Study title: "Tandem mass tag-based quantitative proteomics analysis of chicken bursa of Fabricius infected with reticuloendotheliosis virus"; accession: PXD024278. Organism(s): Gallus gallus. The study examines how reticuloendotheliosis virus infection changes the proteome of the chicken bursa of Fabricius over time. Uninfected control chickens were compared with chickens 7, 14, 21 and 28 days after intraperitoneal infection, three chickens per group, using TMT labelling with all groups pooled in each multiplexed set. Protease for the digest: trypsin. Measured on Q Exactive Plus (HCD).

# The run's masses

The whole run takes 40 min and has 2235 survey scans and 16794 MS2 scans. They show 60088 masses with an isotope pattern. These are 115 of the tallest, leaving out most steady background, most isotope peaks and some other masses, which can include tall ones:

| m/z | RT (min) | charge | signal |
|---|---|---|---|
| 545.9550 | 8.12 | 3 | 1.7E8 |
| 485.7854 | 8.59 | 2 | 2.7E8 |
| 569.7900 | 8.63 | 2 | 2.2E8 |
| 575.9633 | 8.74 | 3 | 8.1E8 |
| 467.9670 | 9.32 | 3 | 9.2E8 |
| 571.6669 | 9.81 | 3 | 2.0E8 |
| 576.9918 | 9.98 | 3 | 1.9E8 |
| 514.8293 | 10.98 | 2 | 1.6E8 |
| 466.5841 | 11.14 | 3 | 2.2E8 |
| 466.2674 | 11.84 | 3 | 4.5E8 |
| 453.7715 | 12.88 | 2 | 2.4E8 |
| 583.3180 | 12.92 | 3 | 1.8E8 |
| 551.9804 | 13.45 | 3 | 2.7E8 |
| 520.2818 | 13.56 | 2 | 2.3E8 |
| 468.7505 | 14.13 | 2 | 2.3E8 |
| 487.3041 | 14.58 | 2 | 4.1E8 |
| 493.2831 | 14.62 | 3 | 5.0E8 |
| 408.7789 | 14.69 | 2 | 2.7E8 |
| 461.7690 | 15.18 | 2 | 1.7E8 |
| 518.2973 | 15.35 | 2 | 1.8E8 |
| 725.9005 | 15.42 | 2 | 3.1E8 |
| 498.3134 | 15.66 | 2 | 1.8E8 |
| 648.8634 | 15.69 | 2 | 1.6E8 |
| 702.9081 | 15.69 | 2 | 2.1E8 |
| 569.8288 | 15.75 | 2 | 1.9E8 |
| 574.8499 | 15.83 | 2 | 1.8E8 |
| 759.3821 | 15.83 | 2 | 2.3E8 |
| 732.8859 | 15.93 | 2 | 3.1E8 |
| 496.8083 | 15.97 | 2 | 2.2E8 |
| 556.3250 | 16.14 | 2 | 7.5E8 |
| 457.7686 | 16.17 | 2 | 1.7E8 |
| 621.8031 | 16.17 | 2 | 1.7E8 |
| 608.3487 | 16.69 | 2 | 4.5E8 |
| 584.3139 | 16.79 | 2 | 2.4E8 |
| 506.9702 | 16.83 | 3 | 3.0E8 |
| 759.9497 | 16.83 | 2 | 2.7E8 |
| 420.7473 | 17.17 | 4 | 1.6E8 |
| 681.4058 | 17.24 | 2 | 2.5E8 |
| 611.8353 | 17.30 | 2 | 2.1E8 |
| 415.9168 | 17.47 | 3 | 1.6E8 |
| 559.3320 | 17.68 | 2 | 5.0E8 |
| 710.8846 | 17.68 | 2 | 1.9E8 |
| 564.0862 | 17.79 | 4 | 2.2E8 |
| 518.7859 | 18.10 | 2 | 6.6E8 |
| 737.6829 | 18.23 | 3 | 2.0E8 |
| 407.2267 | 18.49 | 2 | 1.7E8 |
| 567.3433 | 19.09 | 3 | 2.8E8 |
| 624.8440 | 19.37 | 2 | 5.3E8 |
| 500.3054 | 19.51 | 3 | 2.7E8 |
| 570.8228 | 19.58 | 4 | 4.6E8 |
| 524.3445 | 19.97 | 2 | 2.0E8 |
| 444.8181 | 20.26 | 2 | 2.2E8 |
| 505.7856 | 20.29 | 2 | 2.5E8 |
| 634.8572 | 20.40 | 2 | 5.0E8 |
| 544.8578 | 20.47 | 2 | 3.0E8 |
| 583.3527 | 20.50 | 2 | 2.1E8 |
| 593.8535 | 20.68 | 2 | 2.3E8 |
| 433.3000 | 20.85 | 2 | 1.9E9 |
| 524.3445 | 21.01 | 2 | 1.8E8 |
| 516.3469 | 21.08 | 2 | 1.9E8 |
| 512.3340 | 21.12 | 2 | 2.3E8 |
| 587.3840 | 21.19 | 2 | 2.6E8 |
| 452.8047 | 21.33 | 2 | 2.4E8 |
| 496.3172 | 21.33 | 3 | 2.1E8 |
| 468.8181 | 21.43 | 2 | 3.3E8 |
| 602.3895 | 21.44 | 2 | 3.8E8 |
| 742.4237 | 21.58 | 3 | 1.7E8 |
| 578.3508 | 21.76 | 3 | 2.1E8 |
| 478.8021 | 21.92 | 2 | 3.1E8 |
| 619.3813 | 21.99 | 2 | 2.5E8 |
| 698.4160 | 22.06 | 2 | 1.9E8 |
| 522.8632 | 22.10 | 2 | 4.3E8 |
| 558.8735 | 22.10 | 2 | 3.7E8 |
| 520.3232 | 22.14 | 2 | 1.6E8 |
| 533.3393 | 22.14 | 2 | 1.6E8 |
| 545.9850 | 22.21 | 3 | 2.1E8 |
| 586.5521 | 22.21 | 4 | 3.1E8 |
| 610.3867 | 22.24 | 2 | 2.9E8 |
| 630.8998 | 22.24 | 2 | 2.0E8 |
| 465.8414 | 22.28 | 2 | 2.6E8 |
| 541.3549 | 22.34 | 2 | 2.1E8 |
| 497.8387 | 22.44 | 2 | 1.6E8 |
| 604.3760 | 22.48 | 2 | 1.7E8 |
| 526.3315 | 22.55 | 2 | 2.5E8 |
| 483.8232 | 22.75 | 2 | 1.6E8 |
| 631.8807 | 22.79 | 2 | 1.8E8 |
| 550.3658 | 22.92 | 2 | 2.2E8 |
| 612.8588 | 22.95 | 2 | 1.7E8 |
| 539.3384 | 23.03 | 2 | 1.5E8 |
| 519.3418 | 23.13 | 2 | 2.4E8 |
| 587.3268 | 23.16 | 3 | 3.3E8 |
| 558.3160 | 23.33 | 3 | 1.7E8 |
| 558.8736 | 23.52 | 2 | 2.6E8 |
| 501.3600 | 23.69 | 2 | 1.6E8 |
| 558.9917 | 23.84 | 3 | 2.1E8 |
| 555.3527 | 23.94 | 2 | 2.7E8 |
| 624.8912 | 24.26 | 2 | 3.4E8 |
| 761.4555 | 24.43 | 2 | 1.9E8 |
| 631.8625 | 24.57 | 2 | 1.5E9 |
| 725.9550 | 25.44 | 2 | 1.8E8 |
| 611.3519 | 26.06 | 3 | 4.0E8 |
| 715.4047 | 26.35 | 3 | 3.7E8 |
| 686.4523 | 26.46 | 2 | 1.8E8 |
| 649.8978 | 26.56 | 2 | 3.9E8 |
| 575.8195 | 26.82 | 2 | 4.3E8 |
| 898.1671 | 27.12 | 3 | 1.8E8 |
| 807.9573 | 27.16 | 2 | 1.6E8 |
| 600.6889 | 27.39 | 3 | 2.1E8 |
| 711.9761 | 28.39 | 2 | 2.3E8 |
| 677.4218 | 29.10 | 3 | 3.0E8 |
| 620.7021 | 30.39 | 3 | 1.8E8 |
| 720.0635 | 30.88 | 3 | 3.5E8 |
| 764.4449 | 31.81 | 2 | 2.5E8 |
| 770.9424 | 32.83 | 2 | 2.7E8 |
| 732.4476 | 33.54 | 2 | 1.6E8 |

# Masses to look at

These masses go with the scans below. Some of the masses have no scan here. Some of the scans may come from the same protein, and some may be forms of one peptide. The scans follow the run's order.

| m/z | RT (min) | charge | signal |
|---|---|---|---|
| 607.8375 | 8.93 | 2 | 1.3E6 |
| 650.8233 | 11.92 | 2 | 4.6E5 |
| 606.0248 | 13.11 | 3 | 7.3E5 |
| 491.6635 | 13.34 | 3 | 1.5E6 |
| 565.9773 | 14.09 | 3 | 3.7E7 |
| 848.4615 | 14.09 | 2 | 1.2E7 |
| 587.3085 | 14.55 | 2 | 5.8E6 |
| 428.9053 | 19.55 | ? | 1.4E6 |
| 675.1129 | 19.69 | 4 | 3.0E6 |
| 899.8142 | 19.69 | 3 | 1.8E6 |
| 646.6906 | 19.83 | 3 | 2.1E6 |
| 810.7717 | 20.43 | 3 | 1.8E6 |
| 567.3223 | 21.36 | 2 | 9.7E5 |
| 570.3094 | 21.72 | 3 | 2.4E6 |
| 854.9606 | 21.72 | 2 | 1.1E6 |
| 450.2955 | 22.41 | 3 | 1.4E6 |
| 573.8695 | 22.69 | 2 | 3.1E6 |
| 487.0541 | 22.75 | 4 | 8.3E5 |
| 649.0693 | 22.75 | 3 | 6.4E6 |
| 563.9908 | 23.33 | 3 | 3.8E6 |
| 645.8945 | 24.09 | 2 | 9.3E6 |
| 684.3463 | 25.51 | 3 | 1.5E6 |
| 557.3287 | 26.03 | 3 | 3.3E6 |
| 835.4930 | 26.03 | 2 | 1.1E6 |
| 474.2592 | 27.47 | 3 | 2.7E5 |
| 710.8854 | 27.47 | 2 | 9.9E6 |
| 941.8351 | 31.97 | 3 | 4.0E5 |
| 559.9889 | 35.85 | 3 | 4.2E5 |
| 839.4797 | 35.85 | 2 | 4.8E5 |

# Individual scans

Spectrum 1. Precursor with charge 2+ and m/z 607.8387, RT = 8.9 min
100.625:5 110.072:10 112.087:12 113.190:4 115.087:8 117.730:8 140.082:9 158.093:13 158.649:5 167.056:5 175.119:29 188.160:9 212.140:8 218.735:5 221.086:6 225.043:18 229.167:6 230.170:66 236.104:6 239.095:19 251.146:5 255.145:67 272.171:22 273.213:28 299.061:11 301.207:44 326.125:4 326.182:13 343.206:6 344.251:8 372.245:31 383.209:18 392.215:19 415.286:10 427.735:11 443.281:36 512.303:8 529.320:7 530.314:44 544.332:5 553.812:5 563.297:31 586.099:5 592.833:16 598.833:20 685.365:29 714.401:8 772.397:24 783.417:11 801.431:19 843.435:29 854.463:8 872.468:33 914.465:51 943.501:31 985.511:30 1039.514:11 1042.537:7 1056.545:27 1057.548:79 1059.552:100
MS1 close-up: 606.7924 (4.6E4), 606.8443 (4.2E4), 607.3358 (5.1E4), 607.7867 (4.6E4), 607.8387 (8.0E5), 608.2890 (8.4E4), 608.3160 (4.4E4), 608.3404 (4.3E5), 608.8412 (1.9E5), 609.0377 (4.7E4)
Peak annotations:
175.119: y1
272.171: y2
343.206: y3
251.146: y5^2
685.365: y7
772.397: y8
843.435: y9
914.465: y10
301.207: b1
372.245: b2
443.281: b3
530.314: b4
714.401: b6
801.431: b7
872.468: b8
943.501: b9
158.093: y1-NH3
255.145: y2-NH3
326.182: y3-NH3
512.303: b4-H2O
783.417: b7-H2O
854.463: b8-H2O
273.213: a1
344.251: a2
415.286: a3
598.833: precursor-H2O^2
112.087: immonium R-NH3
230.170: whole tag
Plausible peptides: {"(tmt)-AAASPSSAAPR": 0.99}
Source protein: Lysyl oxidase homolog (LOX, A0A8V0XAJ0)

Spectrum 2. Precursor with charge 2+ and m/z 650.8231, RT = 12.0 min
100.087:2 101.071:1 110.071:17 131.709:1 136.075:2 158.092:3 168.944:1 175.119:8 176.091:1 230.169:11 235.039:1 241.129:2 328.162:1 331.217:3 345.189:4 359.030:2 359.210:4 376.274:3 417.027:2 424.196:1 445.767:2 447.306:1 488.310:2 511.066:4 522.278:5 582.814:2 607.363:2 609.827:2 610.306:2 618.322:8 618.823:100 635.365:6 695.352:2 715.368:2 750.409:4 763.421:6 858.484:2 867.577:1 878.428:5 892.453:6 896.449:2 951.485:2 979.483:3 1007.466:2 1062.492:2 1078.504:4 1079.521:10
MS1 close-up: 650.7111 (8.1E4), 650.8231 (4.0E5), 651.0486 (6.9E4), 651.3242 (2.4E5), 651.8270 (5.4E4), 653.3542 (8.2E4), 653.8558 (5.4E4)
Peak annotations:
175.119: y1
359.210: b1
522.278: b2
635.365: b3
763.421: b4
892.453: b5
979.483: b6
158.092: y1-NH3
345.189: y3-CH4SO
715.368: y6-CH4SO
331.217: a1
607.363: a3
618.823: precursor-CH4SO^2
101.071: immonium Q
136.075: immonium Y
230.169: whole tag
Plausible peptides: {"(tmt)-EYIQESM(ox)R": 0.90}
Source protein: Legumain (LGMN, A0A8V0YSF6)

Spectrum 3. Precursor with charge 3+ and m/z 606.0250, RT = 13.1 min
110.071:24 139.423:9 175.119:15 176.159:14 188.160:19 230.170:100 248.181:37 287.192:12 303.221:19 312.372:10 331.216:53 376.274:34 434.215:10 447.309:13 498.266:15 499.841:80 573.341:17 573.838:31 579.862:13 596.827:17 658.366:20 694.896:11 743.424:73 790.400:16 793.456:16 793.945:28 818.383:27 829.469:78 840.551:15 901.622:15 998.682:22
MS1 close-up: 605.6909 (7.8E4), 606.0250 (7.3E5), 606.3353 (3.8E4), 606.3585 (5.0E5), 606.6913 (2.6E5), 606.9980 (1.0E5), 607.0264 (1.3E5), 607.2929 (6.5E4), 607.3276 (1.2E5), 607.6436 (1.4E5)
Peak annotations:
376.274: y1
447.309: y2
901.622: y4
998.682: y5
499.841: y5^2
579.862: y6^2
694.896: y8^2
743.424: y9^2
331.216: b1
658.366: b4
818.383: b5
303.221: a1
230.170: whole tag
Plausible peptides: {"(tmt)-TPTEC(cam)PPK(tmt)AK(tmt)": 0.99}
Source protein: Snake toxin/toxin-like domain-containing protein (LOC101747868, A0A1L1RJC1)

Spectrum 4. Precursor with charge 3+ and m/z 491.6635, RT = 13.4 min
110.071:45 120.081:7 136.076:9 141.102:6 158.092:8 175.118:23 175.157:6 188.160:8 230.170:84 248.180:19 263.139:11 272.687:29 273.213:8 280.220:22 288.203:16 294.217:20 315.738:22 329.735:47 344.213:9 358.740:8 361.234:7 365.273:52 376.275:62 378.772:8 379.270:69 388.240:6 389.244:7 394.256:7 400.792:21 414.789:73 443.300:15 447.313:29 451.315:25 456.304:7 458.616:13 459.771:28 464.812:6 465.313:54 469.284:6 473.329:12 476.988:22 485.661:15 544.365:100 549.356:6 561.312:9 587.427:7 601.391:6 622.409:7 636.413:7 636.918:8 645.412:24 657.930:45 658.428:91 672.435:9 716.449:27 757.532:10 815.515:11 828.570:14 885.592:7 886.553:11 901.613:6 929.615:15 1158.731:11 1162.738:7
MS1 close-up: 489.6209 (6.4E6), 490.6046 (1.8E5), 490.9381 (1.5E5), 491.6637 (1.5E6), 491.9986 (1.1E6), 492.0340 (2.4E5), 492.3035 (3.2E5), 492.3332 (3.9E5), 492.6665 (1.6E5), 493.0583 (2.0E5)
Peak annotations:
376.275: y1
447.313: y2
544.365: y3
272.687: y3^2
645.412: y4
716.449: y5
815.515: y6
886.553: y7
587.427: b1
294.217: b1^2
329.735: b2^2
757.532: b3
379.270: b3^2
828.570: b4
414.789: b4^2
929.615: b5
465.313: b5^2
549.356: b7^2
456.304: b5-H2O^2
485.661: precursor-H2O^3
230.170: whole tag
Plausible peptides: {"(tmt)-K(tmt)AVATPAK(tmt)": 0.99}
Source protein: Nucleolin (NCL, P15771)

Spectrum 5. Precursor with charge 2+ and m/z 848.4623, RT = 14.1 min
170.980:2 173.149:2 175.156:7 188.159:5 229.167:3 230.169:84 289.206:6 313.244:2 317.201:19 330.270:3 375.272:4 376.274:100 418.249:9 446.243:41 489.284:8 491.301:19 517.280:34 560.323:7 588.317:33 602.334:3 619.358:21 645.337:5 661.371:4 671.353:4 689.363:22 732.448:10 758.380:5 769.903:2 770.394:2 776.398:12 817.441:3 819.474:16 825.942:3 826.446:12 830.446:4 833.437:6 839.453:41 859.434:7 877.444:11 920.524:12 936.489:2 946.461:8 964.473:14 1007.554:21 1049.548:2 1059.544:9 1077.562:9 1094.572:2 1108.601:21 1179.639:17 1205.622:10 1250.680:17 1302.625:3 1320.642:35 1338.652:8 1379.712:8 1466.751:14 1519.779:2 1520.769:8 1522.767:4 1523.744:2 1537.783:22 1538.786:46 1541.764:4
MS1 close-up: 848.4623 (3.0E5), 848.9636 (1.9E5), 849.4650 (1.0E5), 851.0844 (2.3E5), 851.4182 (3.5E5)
Peak annotations:
376.274: y1
491.301: y2
619.358: y3
732.448: y4
819.474: y5
920.524: y6
1007.554: y7
1108.601: y8
1179.639: y9
1250.680: y10
1379.712: y11
317.201: b1
446.243: b2
517.280: b3
588.317: b4
689.363: b5
776.398: b6
877.444: b7
964.473: b8
1077.562: b9
1205.622: b10
1320.642: b11
602.334: y3-NH3
671.353: b5-H2O
758.380: b6-H2O
859.434: b7-H2O
946.461: b8-H2O
1059.544: b9-H2O
1302.625: b11-H2O
289.206: a1
418.249: a2
489.284: a3
560.323: a4
661.371: a5
839.453: precursor-H2O^2
230.169: whole tag
Plausible peptides: {"(tmt)-SEAATSTSLQDK(tmt)": 0.99}
Source protein: Marker of proliferation Ki-67 (MKI67, A0A8V0XI12)

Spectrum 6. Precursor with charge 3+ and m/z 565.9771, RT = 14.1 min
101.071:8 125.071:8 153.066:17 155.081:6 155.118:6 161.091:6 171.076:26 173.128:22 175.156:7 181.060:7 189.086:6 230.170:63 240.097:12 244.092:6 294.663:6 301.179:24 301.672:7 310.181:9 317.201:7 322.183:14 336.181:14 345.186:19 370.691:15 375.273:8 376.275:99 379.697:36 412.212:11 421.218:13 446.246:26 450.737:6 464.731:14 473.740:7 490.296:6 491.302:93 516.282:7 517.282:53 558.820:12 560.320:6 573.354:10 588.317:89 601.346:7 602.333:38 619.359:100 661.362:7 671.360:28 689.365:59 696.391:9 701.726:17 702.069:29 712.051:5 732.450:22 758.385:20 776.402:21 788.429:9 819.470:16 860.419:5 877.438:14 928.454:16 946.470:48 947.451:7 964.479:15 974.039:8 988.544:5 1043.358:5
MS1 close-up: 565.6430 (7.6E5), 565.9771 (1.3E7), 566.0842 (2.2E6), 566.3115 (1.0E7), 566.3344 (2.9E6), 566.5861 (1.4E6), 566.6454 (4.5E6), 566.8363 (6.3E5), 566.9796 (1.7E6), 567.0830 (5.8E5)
Same neutral mass as scan 5, in a different charge state and at about the same time. Recurring here: scan 5's b6, b7, b8, y1, y2, y3, y4 and y5.
Peak annotations:
376.275: y1
491.302: y2
619.359: y3
310.181: y3^2
732.450: y4
819.470: y5
317.201: b1
446.246: b2
517.282: b3
588.317: b4
689.365: b5
776.402: b6
877.438: b7
964.479: b8
601.346: y3-H2O
602.333: y3-NH3
301.179: y3-H2O^2
301.672: y3-NH3^2
671.360: b5-H2O
758.385: b6-H2O
946.470: b8-H2O
560.320: a4
161.091: int. TS-CO
171.076: int. TS-H2O
189.086: int. TS
244.092: int. QD
101.071: immonium Q
230.170: whole tag
Plausible peptides: {"(tmt)-SEAATSTSLQDK(tmt)": 0.99}
Source protein: Marker of proliferation Ki-67 (MKI67, A0A8V0XI12)

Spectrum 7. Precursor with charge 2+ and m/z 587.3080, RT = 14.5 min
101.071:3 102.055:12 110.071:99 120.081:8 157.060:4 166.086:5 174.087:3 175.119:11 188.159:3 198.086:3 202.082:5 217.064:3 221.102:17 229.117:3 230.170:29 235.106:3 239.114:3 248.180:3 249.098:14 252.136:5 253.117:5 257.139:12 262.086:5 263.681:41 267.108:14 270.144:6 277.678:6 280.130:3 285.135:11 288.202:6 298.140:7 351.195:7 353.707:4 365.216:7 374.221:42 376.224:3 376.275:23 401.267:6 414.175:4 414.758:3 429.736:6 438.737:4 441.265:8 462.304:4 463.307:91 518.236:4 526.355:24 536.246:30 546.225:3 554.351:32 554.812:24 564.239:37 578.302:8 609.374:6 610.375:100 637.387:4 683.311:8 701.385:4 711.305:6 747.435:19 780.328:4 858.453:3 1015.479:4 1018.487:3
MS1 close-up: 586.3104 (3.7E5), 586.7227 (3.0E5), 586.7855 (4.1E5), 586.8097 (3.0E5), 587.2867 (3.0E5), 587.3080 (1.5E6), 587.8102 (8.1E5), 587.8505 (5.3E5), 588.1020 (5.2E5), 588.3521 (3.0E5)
Peak annotations: no assignments
Plausible peptides: no peptide assigned

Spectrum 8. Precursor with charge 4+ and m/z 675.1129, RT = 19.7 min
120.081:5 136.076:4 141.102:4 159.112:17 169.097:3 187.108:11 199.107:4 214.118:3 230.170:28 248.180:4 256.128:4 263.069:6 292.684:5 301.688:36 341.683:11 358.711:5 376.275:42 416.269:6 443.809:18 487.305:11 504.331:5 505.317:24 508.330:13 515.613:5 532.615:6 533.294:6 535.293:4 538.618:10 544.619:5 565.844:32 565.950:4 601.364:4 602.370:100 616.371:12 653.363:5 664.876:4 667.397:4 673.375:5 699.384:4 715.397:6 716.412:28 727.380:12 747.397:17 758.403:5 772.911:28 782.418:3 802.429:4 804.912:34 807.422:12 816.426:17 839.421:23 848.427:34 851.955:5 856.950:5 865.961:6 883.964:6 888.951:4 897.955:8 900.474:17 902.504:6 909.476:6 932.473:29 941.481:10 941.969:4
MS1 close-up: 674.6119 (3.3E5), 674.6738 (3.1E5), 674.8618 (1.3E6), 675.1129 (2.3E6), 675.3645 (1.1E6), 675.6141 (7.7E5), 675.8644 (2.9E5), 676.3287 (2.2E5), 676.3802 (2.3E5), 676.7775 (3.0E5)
Peak annotations:
376.275: y1
505.317: y2
602.370: y3
301.688: y3^2
716.412: y4
358.711: y4^2
902.504: y6
416.269: b2
443.809: b4^2
508.330: b5^2
565.844: b6^2
616.371: b7^2
747.397: b9^2
804.912: b10^2
848.427: b11^2
897.955: b12^2
941.481: b13^2
487.305: y2-H2O
292.684: y3-H2O^2
699.384: y4-NH3
664.876: b8-H2O^2
839.421: b11-H2O^2
888.951: b12-H2O^2
932.473: b13-H2O^2
159.112: int. SV-CO
169.097: int. SV-H2O
187.108: int. SV
214.118: int. VN
263.069: int. DM(ox)
230.170: whole tag
Plausible peptides: {"(tmt)-SVLK(tmt)EDTDM(ox)DSVSVNPEK(tmt) at M+1": 0.99}
Source protein: Marker of proliferation Ki-67 (MKI67, A0A8V0XI12)

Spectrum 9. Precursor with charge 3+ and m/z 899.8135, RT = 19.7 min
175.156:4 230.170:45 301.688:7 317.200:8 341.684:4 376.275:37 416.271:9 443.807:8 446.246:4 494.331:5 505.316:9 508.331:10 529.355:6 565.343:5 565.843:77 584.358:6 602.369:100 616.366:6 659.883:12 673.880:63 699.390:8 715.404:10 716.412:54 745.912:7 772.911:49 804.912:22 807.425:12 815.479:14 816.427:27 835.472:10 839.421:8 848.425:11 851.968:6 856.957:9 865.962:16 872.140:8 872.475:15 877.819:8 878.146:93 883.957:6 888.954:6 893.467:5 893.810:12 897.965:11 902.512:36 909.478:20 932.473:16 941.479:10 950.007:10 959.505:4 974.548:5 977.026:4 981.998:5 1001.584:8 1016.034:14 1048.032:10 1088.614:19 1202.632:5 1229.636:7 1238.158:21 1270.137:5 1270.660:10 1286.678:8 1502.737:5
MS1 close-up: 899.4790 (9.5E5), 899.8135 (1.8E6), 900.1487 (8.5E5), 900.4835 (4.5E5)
Peak annotations:
376.275: y1
505.316: y2
602.369: y3
301.688: y3^2
716.412: y4
815.479: y5
902.512: y6
1001.584: y7
1088.614: y8
317.200: b1
416.271: b2
529.355: b3
443.807: b4^2
508.331: b5^2
565.843: b6^2
616.366: b7^2
673.880: b8^2
804.912: b10^2
848.425: b11^2
897.965: b12^2
941.479: b13^2
1048.032: b15^2
584.358: y3-H2O
699.390: y4-NH3
1286.678: y10-CH4SO
839.421: b11-H2O^2
888.954: b12-H2O^2
932.473: b13-H2O^2
981.998: b14-H2O^2
878.146: precursor-CH4SO^3
893.467: precursor-H2O^3
893.810: precursor-NH3^3
230.170: whole tag
Plausible peptides: {"(tmt)-SVLK(tmt)EDTDM(ox)DSVSVNPEK(tmt) at M+1": 0.99}
Source protein: Marker of proliferation Ki-67 (MKI67, A0A8V0XI12)

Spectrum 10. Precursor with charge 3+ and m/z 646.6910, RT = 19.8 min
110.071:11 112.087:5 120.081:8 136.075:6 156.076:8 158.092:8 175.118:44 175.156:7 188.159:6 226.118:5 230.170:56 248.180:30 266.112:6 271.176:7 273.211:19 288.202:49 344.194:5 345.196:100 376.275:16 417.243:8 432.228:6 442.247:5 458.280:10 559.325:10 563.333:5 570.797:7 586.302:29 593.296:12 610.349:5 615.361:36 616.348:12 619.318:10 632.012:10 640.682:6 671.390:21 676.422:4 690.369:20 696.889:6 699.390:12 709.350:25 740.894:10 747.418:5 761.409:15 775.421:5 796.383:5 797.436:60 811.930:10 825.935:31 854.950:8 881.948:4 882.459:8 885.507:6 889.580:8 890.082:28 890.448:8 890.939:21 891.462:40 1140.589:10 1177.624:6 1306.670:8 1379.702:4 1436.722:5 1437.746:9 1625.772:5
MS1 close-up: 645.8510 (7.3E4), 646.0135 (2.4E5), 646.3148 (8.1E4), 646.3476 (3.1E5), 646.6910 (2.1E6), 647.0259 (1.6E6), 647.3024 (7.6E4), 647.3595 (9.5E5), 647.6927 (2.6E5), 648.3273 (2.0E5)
Peak annotations:
175.118: y1
288.202: y2
417.243: y3
709.350: y5
690.369: y9^2
740.894: y10^2
797.436: y11^2
345.196: b1
458.280: b2
559.325: b3
615.361: b7^2
696.889: b8^2
761.409: b9^2
825.935: b10^2
158.092: y1-NH3
271.176: y2-NH3
640.682: precursor-H2O^3
671.390: int. PTK(tmt)D
112.087: immonium R-NH3
136.075: immonium Y
230.170: whole tag
Plausible peptides: {"(tmt)-N(deam)LTPTK(tmt)DYEELR": 0.99}
Source protein: Nucleolin (NCL, P15771)

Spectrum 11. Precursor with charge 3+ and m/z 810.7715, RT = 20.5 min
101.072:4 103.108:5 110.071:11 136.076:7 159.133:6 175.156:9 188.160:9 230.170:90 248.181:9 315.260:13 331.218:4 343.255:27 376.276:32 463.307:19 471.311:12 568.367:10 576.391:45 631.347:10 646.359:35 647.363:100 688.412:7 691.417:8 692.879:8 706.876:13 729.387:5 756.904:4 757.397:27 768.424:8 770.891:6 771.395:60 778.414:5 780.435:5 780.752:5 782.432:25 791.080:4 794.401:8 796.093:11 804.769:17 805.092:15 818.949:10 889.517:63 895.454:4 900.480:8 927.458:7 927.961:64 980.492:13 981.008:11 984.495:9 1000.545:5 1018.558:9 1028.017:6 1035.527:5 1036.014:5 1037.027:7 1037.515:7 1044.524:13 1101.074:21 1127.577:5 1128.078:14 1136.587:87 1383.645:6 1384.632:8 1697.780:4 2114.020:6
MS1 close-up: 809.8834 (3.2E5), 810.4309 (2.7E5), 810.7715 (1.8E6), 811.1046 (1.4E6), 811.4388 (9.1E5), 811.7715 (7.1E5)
Peak annotations:
376.276: y1
463.307: y2
576.391: y3
691.417: y4
889.517: y6
1018.558: y7
688.412: y8^2
768.424: y9^2
818.949: y10^2
900.480: y11^2
980.492: y12^2
1044.524: y13^2
343.255: b1
471.311: b2
631.347: b3
794.401: b4
895.454: b5
706.876: b7^2
771.395: b8^2
927.961: b11^2
984.495: b12^2
1028.017: b13^2
1000.545: y7-H2O
1035.527: y13-H2O^2
1036.014: y13-NH3^2
315.260: a1
804.769: precursor-H2O^3
805.092: precursor-NH3^3
101.072: immonium Q
136.076: immonium Y
230.170: whole tag
Plausible peptides: {"(tmt)-LQC(cam)YTC(cam)K(tmt)EPTDISK(tmt)": 0.99}
Source protein: Snake toxin/toxin-like domain-containing protein (LOC101747868, A0A1L1RJC1)

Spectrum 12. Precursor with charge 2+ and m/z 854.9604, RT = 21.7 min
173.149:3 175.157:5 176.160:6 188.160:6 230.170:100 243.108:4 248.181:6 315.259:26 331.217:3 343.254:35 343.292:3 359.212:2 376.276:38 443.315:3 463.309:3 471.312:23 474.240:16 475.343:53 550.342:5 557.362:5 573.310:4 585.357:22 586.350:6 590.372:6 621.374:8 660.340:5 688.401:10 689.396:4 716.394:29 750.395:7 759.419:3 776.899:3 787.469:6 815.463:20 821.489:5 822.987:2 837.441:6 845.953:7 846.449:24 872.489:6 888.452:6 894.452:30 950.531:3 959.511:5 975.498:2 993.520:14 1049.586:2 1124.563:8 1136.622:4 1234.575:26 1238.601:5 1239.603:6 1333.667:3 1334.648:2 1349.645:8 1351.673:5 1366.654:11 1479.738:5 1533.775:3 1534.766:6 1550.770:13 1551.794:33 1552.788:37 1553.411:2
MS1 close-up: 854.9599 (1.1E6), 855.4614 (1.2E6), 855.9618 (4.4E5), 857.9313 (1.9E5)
Peak annotations:
376.276: y1
475.343: y2
590.372: y3
750.395: y4
837.441: y5
894.452: y6
993.520: y7
1124.563: y8
1238.601: y9
1366.654: y10
343.254: b1
471.312: b2
585.357: b3
716.394: b4
815.463: b5
872.489: b6
959.511: b7
1234.575: b9
975.498: y7-H2O
1349.645: y10-NH3
315.259: a1
443.315: a2
557.362: a3
688.401: a4
787.469: a5
845.953: precursor-H2O^2
846.449: precursor-NH3^2
243.108: int. QN
230.170: whole tag
1239.603: y9+i
Plausible peptides: {"(tmt)-IQNMVGSC(cam)DVK(tmt)": 0.99}
Source protein: TATA-box-binding protein (TBP, O13270)

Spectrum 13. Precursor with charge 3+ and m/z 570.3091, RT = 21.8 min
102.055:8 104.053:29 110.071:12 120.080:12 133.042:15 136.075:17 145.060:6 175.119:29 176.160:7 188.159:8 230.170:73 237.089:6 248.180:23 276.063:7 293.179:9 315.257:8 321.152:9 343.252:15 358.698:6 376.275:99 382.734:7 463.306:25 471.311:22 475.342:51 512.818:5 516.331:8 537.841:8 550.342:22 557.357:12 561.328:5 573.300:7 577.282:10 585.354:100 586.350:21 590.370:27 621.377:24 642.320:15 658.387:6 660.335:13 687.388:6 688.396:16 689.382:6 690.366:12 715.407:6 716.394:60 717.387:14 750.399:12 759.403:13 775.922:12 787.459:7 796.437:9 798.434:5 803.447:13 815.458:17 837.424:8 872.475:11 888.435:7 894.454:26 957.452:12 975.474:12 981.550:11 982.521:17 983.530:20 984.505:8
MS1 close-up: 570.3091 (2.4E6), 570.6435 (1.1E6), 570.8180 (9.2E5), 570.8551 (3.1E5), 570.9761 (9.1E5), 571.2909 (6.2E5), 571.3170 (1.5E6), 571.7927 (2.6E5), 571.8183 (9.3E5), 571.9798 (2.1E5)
The same neutral mass as scan 12, at another charge and at about the same time. Recurring here: scan 12's b4, b5, y1, y2, y3, y4, y5 and y6.
Peak annotations:
376.275: y1
475.342: y2
590.370: y3
750.399: y4
837.424: y5
894.454: y6
343.252: b1
471.311: b2
585.354: b3
716.394: b4
815.458: b5
798.434: b5-NH3
315.257: a1
557.357: a3
688.396: a4
145.060: int. GS
276.063: int. C(cam)D
104.053: immonium M
133.042: immonium C(cam)
230.170: whole tag
Plausible peptides: {"(tmt)-IQNMVGSC(cam)DVK(tmt)": 0.99}
Source protein: TATA-box-binding protein (TBP, O13270)

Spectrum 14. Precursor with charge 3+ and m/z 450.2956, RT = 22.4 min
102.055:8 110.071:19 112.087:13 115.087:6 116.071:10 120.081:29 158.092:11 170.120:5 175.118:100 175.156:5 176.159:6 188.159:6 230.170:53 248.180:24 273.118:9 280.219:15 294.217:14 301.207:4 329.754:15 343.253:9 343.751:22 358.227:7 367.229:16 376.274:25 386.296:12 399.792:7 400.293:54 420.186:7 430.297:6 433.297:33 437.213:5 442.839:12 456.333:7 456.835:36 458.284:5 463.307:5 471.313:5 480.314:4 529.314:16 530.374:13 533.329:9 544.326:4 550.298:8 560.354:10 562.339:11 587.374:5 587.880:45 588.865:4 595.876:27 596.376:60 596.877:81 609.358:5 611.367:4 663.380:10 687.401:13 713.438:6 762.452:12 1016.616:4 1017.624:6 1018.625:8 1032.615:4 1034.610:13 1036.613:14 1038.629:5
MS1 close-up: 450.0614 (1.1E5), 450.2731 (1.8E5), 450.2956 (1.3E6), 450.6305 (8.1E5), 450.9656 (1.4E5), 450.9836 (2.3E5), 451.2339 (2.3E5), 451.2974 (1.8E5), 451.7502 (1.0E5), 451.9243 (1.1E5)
Peak annotations:
175.118: y1
437.213: y3
550.298: y4
663.380: y5
762.452: y6
294.217: b1^2
343.751: b2^2
400.293: b3^2
456.835: b4^2
530.374: b5^2
587.880: b6^2
158.092: y1-NH3
273.118: y2-NH3
420.186: y3-NH3
112.087: immonium R-NH3
120.081: immonium F
230.170: whole tag
Plausible peptides: {"(tmt)-K(tmt)VLIFDR": 0.99}
Source protein: 17S U2 SnRNP complex component HTATSF1 (HTATSF1, F1P1G7)

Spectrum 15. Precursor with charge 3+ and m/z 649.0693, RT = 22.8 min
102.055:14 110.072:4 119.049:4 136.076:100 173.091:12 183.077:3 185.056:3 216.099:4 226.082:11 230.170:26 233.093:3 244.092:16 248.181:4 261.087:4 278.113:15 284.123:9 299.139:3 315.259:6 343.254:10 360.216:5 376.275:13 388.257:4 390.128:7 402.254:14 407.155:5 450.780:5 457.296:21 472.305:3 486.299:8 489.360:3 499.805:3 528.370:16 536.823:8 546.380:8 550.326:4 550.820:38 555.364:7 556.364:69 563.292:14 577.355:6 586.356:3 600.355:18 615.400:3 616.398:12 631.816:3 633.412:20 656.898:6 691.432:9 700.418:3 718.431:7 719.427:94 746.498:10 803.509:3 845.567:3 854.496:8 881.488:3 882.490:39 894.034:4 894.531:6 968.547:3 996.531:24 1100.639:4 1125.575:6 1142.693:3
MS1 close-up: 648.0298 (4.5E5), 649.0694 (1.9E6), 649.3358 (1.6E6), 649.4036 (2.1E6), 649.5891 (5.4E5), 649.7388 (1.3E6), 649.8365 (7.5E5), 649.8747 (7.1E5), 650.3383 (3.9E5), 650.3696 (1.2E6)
Peak annotations:
376.275: y1
489.360: y2
546.380: y3
633.412: y4
746.498: y5
845.567: y6
1142.693: y9
803.509: b3
402.254: b3^2
450.780: b4^2
486.299: b5^2
1100.639: b6
550.820: b6^2
600.355: b7^2
656.898: b8^2
700.418: b9^2
528.370: y3-H2O
615.400: y4-H2O
102.055: immonium E
230.170: whole tag
Plausible peptides: {"(tmt)-K(tmt)SEPAEVLSGIK(tmt)": 0.99}
Source protein: Marker of proliferation Ki-67 (MKI67, A0A8V0XI12)

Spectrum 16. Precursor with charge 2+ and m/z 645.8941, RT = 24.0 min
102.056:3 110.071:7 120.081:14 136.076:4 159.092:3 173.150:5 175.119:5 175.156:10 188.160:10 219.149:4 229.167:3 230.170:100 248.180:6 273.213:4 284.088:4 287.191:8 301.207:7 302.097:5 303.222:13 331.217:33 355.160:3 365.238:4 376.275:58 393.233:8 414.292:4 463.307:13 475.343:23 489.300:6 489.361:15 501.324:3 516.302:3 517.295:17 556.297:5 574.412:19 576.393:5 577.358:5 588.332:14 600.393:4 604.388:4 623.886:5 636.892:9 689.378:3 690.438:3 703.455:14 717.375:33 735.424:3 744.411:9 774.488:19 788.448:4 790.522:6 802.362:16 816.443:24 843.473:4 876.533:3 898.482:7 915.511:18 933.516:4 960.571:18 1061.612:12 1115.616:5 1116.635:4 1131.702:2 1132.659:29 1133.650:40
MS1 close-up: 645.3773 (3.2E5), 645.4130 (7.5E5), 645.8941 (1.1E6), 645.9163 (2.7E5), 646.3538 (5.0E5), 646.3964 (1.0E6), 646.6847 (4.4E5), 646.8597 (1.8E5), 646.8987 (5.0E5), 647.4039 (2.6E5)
Peak annotations:
376.275: y1
475.343: y2
574.412: y3
703.455: y4
774.488: y5
960.571: y6
331.217: b1
517.295: b2
588.332: b3
717.375: b4
816.443: b5
915.511: b6
303.222: a1
489.300: a2
689.378: a4
788.448: a5
636.892: precursor-H2O^2
102.056: immonium E
159.092: immonium W
230.170: whole tag
Plausible peptides: {"(tmt)-TWAEVVK(tmt)": 0.99}
Source protein: Marker of proliferation Ki-67 (MKI67, A0A8V0XI12)

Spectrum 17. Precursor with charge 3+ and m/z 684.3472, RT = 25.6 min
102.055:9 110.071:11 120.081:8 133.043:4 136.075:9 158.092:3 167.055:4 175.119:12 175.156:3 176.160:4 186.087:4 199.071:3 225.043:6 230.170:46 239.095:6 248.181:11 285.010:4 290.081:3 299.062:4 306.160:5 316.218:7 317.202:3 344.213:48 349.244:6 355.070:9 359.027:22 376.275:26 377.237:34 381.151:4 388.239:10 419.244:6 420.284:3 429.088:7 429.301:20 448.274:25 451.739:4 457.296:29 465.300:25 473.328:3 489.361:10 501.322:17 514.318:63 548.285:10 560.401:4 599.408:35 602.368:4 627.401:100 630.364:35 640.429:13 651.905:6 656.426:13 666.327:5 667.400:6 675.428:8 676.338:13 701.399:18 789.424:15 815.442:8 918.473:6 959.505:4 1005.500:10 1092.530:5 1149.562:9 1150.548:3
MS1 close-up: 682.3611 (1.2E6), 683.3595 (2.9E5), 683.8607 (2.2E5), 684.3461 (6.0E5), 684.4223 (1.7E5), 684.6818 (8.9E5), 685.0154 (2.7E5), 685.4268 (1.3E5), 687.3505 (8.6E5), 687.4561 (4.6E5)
Peak annotations:
175.119: y1
306.160: y2
419.244: y3
548.285: y4
676.338: y5
789.424: y6
918.473: y7
1005.500: y8
1092.530: y9
1149.562: y10
317.202: b1
388.239: b2
501.322: b3
630.364: b4
701.399: b5
815.442: b6
959.505: b8
158.092: y1-NH3
473.328: a3
602.368: a4
102.055: immonium E
230.170: whole tag
Plausible peptides: {"(tmt)-SALEANSGSSELQEIMR": 0.99}
Source protein: Epidermal growth factor receptor kinase substrate 8 (EPS8, A0A8V0YGX8)

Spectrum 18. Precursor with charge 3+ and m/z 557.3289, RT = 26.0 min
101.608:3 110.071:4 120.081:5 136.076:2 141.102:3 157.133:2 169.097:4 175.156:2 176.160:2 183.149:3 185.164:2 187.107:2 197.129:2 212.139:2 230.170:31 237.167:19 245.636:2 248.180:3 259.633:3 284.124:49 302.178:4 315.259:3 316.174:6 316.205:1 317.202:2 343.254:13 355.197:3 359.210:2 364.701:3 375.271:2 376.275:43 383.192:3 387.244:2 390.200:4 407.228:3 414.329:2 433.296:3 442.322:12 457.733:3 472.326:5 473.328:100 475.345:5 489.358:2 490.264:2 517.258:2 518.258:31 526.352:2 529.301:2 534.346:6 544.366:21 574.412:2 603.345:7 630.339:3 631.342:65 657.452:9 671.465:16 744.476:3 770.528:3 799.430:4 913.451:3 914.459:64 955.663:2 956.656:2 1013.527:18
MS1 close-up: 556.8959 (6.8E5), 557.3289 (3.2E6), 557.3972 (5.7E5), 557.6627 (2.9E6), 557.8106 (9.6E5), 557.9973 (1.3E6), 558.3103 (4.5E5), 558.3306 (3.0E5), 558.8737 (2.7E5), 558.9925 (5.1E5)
Peak annotations:
376.275: y1
473.328: y2
237.167: y2^2
544.366: y3
657.452: y4
390.200: b1
518.258: b2
631.342: b3
799.430: b5
914.459: b6
1013.527: b7
526.352: y3-H2O
490.264: a2
603.345: a3
141.102: int. PA-CO
169.097: int. PA
284.124: int. PAD
383.192: int. PADV
230.170: whole tag
Plausible peptides: {"(tmt)-C(cam)QLPADVLAPK(tmt)": 0.99}
Source protein: Marker of proliferation Ki-67 (MKI67, A0A8V0XI12)

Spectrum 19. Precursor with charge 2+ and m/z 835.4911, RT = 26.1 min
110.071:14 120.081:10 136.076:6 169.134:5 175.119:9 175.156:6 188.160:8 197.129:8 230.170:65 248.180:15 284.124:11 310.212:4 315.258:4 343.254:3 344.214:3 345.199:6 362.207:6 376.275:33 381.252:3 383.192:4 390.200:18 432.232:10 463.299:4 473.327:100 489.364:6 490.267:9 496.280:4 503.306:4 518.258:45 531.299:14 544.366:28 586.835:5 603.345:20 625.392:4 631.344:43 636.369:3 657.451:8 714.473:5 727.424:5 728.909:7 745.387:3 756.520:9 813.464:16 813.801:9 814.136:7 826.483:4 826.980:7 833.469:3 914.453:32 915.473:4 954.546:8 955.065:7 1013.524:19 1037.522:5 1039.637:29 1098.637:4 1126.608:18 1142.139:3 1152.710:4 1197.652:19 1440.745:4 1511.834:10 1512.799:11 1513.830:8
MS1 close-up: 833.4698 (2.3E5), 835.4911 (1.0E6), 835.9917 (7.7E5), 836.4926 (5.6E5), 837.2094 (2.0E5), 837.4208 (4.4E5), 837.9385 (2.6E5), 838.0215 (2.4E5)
The same neutral mass as scan 18, at another charge and at about the same time. Shared peaks include that scan's b2, b3, b6, b7, y1, y2, y3 and y4.
Peak annotations:
376.275: y1
473.327: y2
544.366: y3
657.451: y4
756.520: y5
1039.637: y8
1152.710: y9
390.200: b1
518.258: b2
631.344: b3
914.453: b6
1013.524: b7
1126.608: b8
1197.652: b9
362.207: a1
490.267: a2
603.345: a3
826.483: precursor-H2O^2
826.980: precursor-NH3^2
284.124: int. PAD
383.192: int. PADV
230.170: whole tag
Plausible peptides: {"(tmt)-C(cam)QLPADVLAPK(tmt)": 0.99}
Source protein: Marker of proliferation Ki-67 (MKI67, A0A8V0XI12)

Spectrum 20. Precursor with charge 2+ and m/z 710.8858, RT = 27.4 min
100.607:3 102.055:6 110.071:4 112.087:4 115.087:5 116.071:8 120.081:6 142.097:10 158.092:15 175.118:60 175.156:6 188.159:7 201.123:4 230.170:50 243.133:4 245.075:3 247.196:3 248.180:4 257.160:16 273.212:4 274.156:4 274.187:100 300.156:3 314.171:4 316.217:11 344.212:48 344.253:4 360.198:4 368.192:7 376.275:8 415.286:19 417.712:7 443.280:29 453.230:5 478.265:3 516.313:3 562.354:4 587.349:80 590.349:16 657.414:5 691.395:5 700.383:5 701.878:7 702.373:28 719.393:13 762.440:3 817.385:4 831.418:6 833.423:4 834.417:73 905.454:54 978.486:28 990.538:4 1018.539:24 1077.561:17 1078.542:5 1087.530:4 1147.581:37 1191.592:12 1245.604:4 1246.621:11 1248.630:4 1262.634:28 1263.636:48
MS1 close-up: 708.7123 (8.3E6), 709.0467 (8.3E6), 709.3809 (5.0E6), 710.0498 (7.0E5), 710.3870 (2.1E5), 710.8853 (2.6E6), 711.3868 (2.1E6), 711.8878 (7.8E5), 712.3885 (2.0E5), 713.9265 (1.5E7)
Peak annotations:
175.118: y1
274.187: y2
516.313: y4
587.349: y5
702.373: y6
831.418: y7
978.486: y8
1077.561: y9
344.212: b1
443.280: b2
590.349: b3
719.393: b4
834.417: b5
905.454: b6
1018.539: b7
1147.581: b8
158.092: y1-NH3
257.160: y2-NH3
817.385: b5-NH3
316.217: a1
415.286: a2
562.354: a3
691.395: a4
990.538: a7
701.878: precursor-H2O^2
243.133: int. LE
245.075: int. EN(deam)
300.156: int. N(deam)AL
314.171: int. ALE
102.055: immonium E
112.087: immonium R-NH3
120.081: immonium F
230.170: whole tag
Plausible peptides: {"(tmt)-NVFEN(deam)ALEVR": 0.99}
Source protein: Nucleolin (NCL, P15771)

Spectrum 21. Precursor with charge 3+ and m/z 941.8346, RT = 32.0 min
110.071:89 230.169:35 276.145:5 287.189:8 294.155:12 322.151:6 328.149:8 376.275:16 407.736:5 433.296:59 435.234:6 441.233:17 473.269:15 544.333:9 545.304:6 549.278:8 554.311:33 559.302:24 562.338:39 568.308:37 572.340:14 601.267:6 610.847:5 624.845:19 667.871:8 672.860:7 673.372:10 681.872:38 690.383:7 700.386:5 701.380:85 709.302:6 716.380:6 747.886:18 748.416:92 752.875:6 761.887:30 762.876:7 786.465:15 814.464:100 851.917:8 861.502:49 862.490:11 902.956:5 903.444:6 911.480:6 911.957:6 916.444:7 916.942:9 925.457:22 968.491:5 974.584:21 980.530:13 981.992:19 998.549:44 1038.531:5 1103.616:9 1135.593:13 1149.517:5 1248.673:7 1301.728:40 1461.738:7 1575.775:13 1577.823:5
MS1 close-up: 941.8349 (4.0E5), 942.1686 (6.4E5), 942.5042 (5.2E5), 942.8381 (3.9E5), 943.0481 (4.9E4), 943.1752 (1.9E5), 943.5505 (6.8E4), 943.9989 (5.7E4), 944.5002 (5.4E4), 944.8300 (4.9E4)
Peak annotations:
376.275: y1
433.296: y2
562.338: y3
748.416: y4
861.502: y5
974.584: y6
1103.616: y7
1301.728: y9
1461.738: y10
287.189: b1
473.269: b2
572.340: b3
701.380: b4
814.464: b5
998.549: b7
1135.593: b8
568.308: b8^2
1248.673: b9
624.845: b9^2
681.872: b10^2
761.887: b11^2
925.457: b14^2
981.992: b15^2
1038.531: b16^2
544.333: y3-H2O
545.304: y3-NH3
980.530: b7-H2O
559.302: b8-H2O^2
672.860: b10-H2O^2
752.875: b11-H2O^2
916.444: b14-H2O^2
916.942: b14-NH3^2
786.465: a5
322.151: int. PSH
328.149: int. PTE
435.234: int. IPSH
441.233: int. PTEL
549.278: int. PSHLN
709.302: int. PSHLNC(cam)
110.071: immonium H
230.169: whole tag
Plausible peptides: {"(tmt)-GWVEIPSHLNC(cam)PTELIWEGK(tmt)": 0.99}
Source protein: Trans-1,2-dihydrobenzene-1,2-diol dehydrogenase (DHDH, A0A8V0XM79)

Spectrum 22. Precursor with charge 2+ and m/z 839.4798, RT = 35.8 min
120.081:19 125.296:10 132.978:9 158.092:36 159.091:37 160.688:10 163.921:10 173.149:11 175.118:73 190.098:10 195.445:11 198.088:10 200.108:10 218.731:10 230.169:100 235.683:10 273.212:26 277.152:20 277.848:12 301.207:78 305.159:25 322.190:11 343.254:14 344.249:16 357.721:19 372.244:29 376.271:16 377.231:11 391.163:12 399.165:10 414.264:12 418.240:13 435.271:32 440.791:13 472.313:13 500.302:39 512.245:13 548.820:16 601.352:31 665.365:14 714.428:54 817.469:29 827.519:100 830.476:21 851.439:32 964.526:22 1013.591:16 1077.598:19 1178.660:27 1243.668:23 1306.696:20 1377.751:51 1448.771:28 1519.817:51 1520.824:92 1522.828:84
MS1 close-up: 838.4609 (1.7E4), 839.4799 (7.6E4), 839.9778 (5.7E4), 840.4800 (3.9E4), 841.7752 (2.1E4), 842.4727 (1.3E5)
Peak annotations:
175.118: y1
322.190: y2
435.271: y3
665.365: y5
851.439: y6
964.526: y7
1077.598: y8
1178.660: y9
1306.696: y10
1377.751: y11
301.207: b1
372.244: b2
500.302: b3
601.352: b4
714.428: b5
827.519: b6
1013.591: b7
1243.668: b9
158.092: y1-NH3
305.159: y2-NH3
418.240: y3-NH3
273.212: a1
344.249: a2
472.313: a3
830.476: precursor-H2O^2
120.081: immonium F
159.091: immonium W
230.169: whole tag
Plausible peptides: {"(tmt)-AAQTLLWTELFR": 0.99}
Source protein: NADH dehydrogenase [ubiquinone] iron-sulfur protein 8, mitochondrial (NDUFS8, A0A8V0ZIP4)

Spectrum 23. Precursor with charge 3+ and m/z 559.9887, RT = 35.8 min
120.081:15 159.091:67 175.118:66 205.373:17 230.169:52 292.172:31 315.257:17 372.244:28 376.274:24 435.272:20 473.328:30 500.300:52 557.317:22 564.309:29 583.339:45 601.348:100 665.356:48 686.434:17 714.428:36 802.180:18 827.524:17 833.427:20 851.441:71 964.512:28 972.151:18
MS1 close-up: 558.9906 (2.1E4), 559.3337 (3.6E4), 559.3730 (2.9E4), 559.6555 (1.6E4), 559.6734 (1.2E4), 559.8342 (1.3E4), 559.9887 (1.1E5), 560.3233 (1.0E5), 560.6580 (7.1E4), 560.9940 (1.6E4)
The same neutral mass as scan 22, in a different charge state and at about the same time. Shared peaks include that scan's b4, b5, b6, y1, y3, y5, y6 and y7.
Peak annotations:
175.118: y1
435.272: y3
564.309: y4
665.356: y5
851.441: y6
964.512: y7
372.244: b2
500.300: b3
601.348: b4
714.428: b5
827.524: b6
833.427: y6-H2O
583.339: b4-H2O
686.434: a5
120.081: immonium F
159.091: immonium W
230.169: whole tag
Plausible peptides: {"(tmt)-AAQTLLWTELFR": 0.99}
Source protein: NADH dehydrogenase [ubiquinone] iron-sulfur protein 8, mitochondrial (NDUFS8, A0A8V0ZIP4)

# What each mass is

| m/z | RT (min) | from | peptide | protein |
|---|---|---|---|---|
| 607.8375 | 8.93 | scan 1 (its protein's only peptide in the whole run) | (tmt)-AAASPSSAAPR | LOX (rests on one peptide) |
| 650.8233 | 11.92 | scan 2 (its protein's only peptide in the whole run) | (tmt)-EYIQESM(ox)R | LGMN (rests on one peptide) |
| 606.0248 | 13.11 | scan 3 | (tmt)-TPTEC(cam)PPK(tmt)AK(tmt) | Snake toxin/toxin-like domain-containing protein (A0A1L1RJC1) |
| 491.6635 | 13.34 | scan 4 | (tmt)-K(tmt)AVATPAK(tmt) | NCL |
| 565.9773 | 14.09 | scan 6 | (tmt)-SEAATSTSLQDK(tmt) | MKI67 |
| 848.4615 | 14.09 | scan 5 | (tmt)-SEAATSTSLQDK(tmt) | MKI67 |
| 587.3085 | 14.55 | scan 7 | unknown | - |
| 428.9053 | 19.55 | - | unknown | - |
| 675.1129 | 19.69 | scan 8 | (tmt)-SVLK(tmt)EDTDM(ox)DSVSVNPEK(tmt) at M+1 | MKI67 |
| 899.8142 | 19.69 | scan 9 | (tmt)-SVLK(tmt)EDTDM(ox)DSVSVNPEK(tmt) at M+1 | MKI67 |
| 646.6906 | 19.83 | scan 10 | (tmt)-N(deam)LTPTK(tmt)DYEELR | NCL |
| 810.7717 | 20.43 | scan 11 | (tmt)-LQC(cam)YTC(cam)K(tmt)EPTDISK(tmt) | Snake toxin/toxin-like domain-containing protein (A0A1L1RJC1) |
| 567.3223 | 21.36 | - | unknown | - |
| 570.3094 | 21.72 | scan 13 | (tmt)-IQNMVGSC(cam)DVK(tmt) | TBP |
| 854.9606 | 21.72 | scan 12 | (tmt)-IQNMVGSC(cam)DVK(tmt) | TBP |
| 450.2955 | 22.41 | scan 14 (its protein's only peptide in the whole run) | (tmt)-K(tmt)VLIFDR | HTATSF1 (rests on one peptide) |
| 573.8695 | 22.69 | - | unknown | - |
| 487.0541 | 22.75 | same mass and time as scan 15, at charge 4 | (tmt)-K(tmt)SEPAEVLSGIK(tmt) | MKI67 |
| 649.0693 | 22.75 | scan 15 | (tmt)-K(tmt)SEPAEVLSGIK(tmt) | MKI67 |
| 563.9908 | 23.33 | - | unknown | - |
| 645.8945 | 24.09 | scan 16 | (tmt)-TWAEVVK(tmt) | MKI67 |
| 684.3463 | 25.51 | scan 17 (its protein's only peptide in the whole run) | (tmt)-SALEANSGSSELQEIMR | EPS8 (rests on one peptide) |
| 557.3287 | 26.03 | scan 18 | (tmt)-C(cam)QLPADVLAPK(tmt) | MKI67 |
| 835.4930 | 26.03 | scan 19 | (tmt)-C(cam)QLPADVLAPK(tmt) | MKI67 |
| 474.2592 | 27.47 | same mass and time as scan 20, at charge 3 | (tmt)-NVFEN(deam)ALEVR | NCL |
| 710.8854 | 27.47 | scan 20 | (tmt)-NVFEN(deam)ALEVR | NCL |
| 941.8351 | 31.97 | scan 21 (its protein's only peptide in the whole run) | (tmt)-GWVEIPSHLNC(cam)PTELIWEGK(tmt) | DHDH (rests on one peptide) |
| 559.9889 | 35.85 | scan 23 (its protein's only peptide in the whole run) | (tmt)-AAQTLLWTELFR | NDUFS8 (rests on one peptide) |
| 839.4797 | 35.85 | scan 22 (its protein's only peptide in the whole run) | (tmt)-AAQTLLWTELFR | NDUFS8 (rests on one peptide) |

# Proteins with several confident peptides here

- Scans 3 and 11: 2 peptides of Snake toxin/toxin-like domain-containing protein (LOC101747868, A0A1L1RJC1). These scans cover residues 21-34 and 37-46 of its 127 residues.
- Scans 4, 10 and 20: 3 peptides of Nucleolin (NCL, P15771). These scans cover residues 81-88, 287-298 and 389-398 of its 694 residues.
- Scans 5, 6, 8, 9, 15, 16, 18 and 19: 5 peptides of Marker of proliferation Ki-67 (MKI67, A0A8V0XI12). These scans cover residues 852-858, 1037-1054, 1191-1202, 2418-2429 and 2476-2486 of its 2540 residues.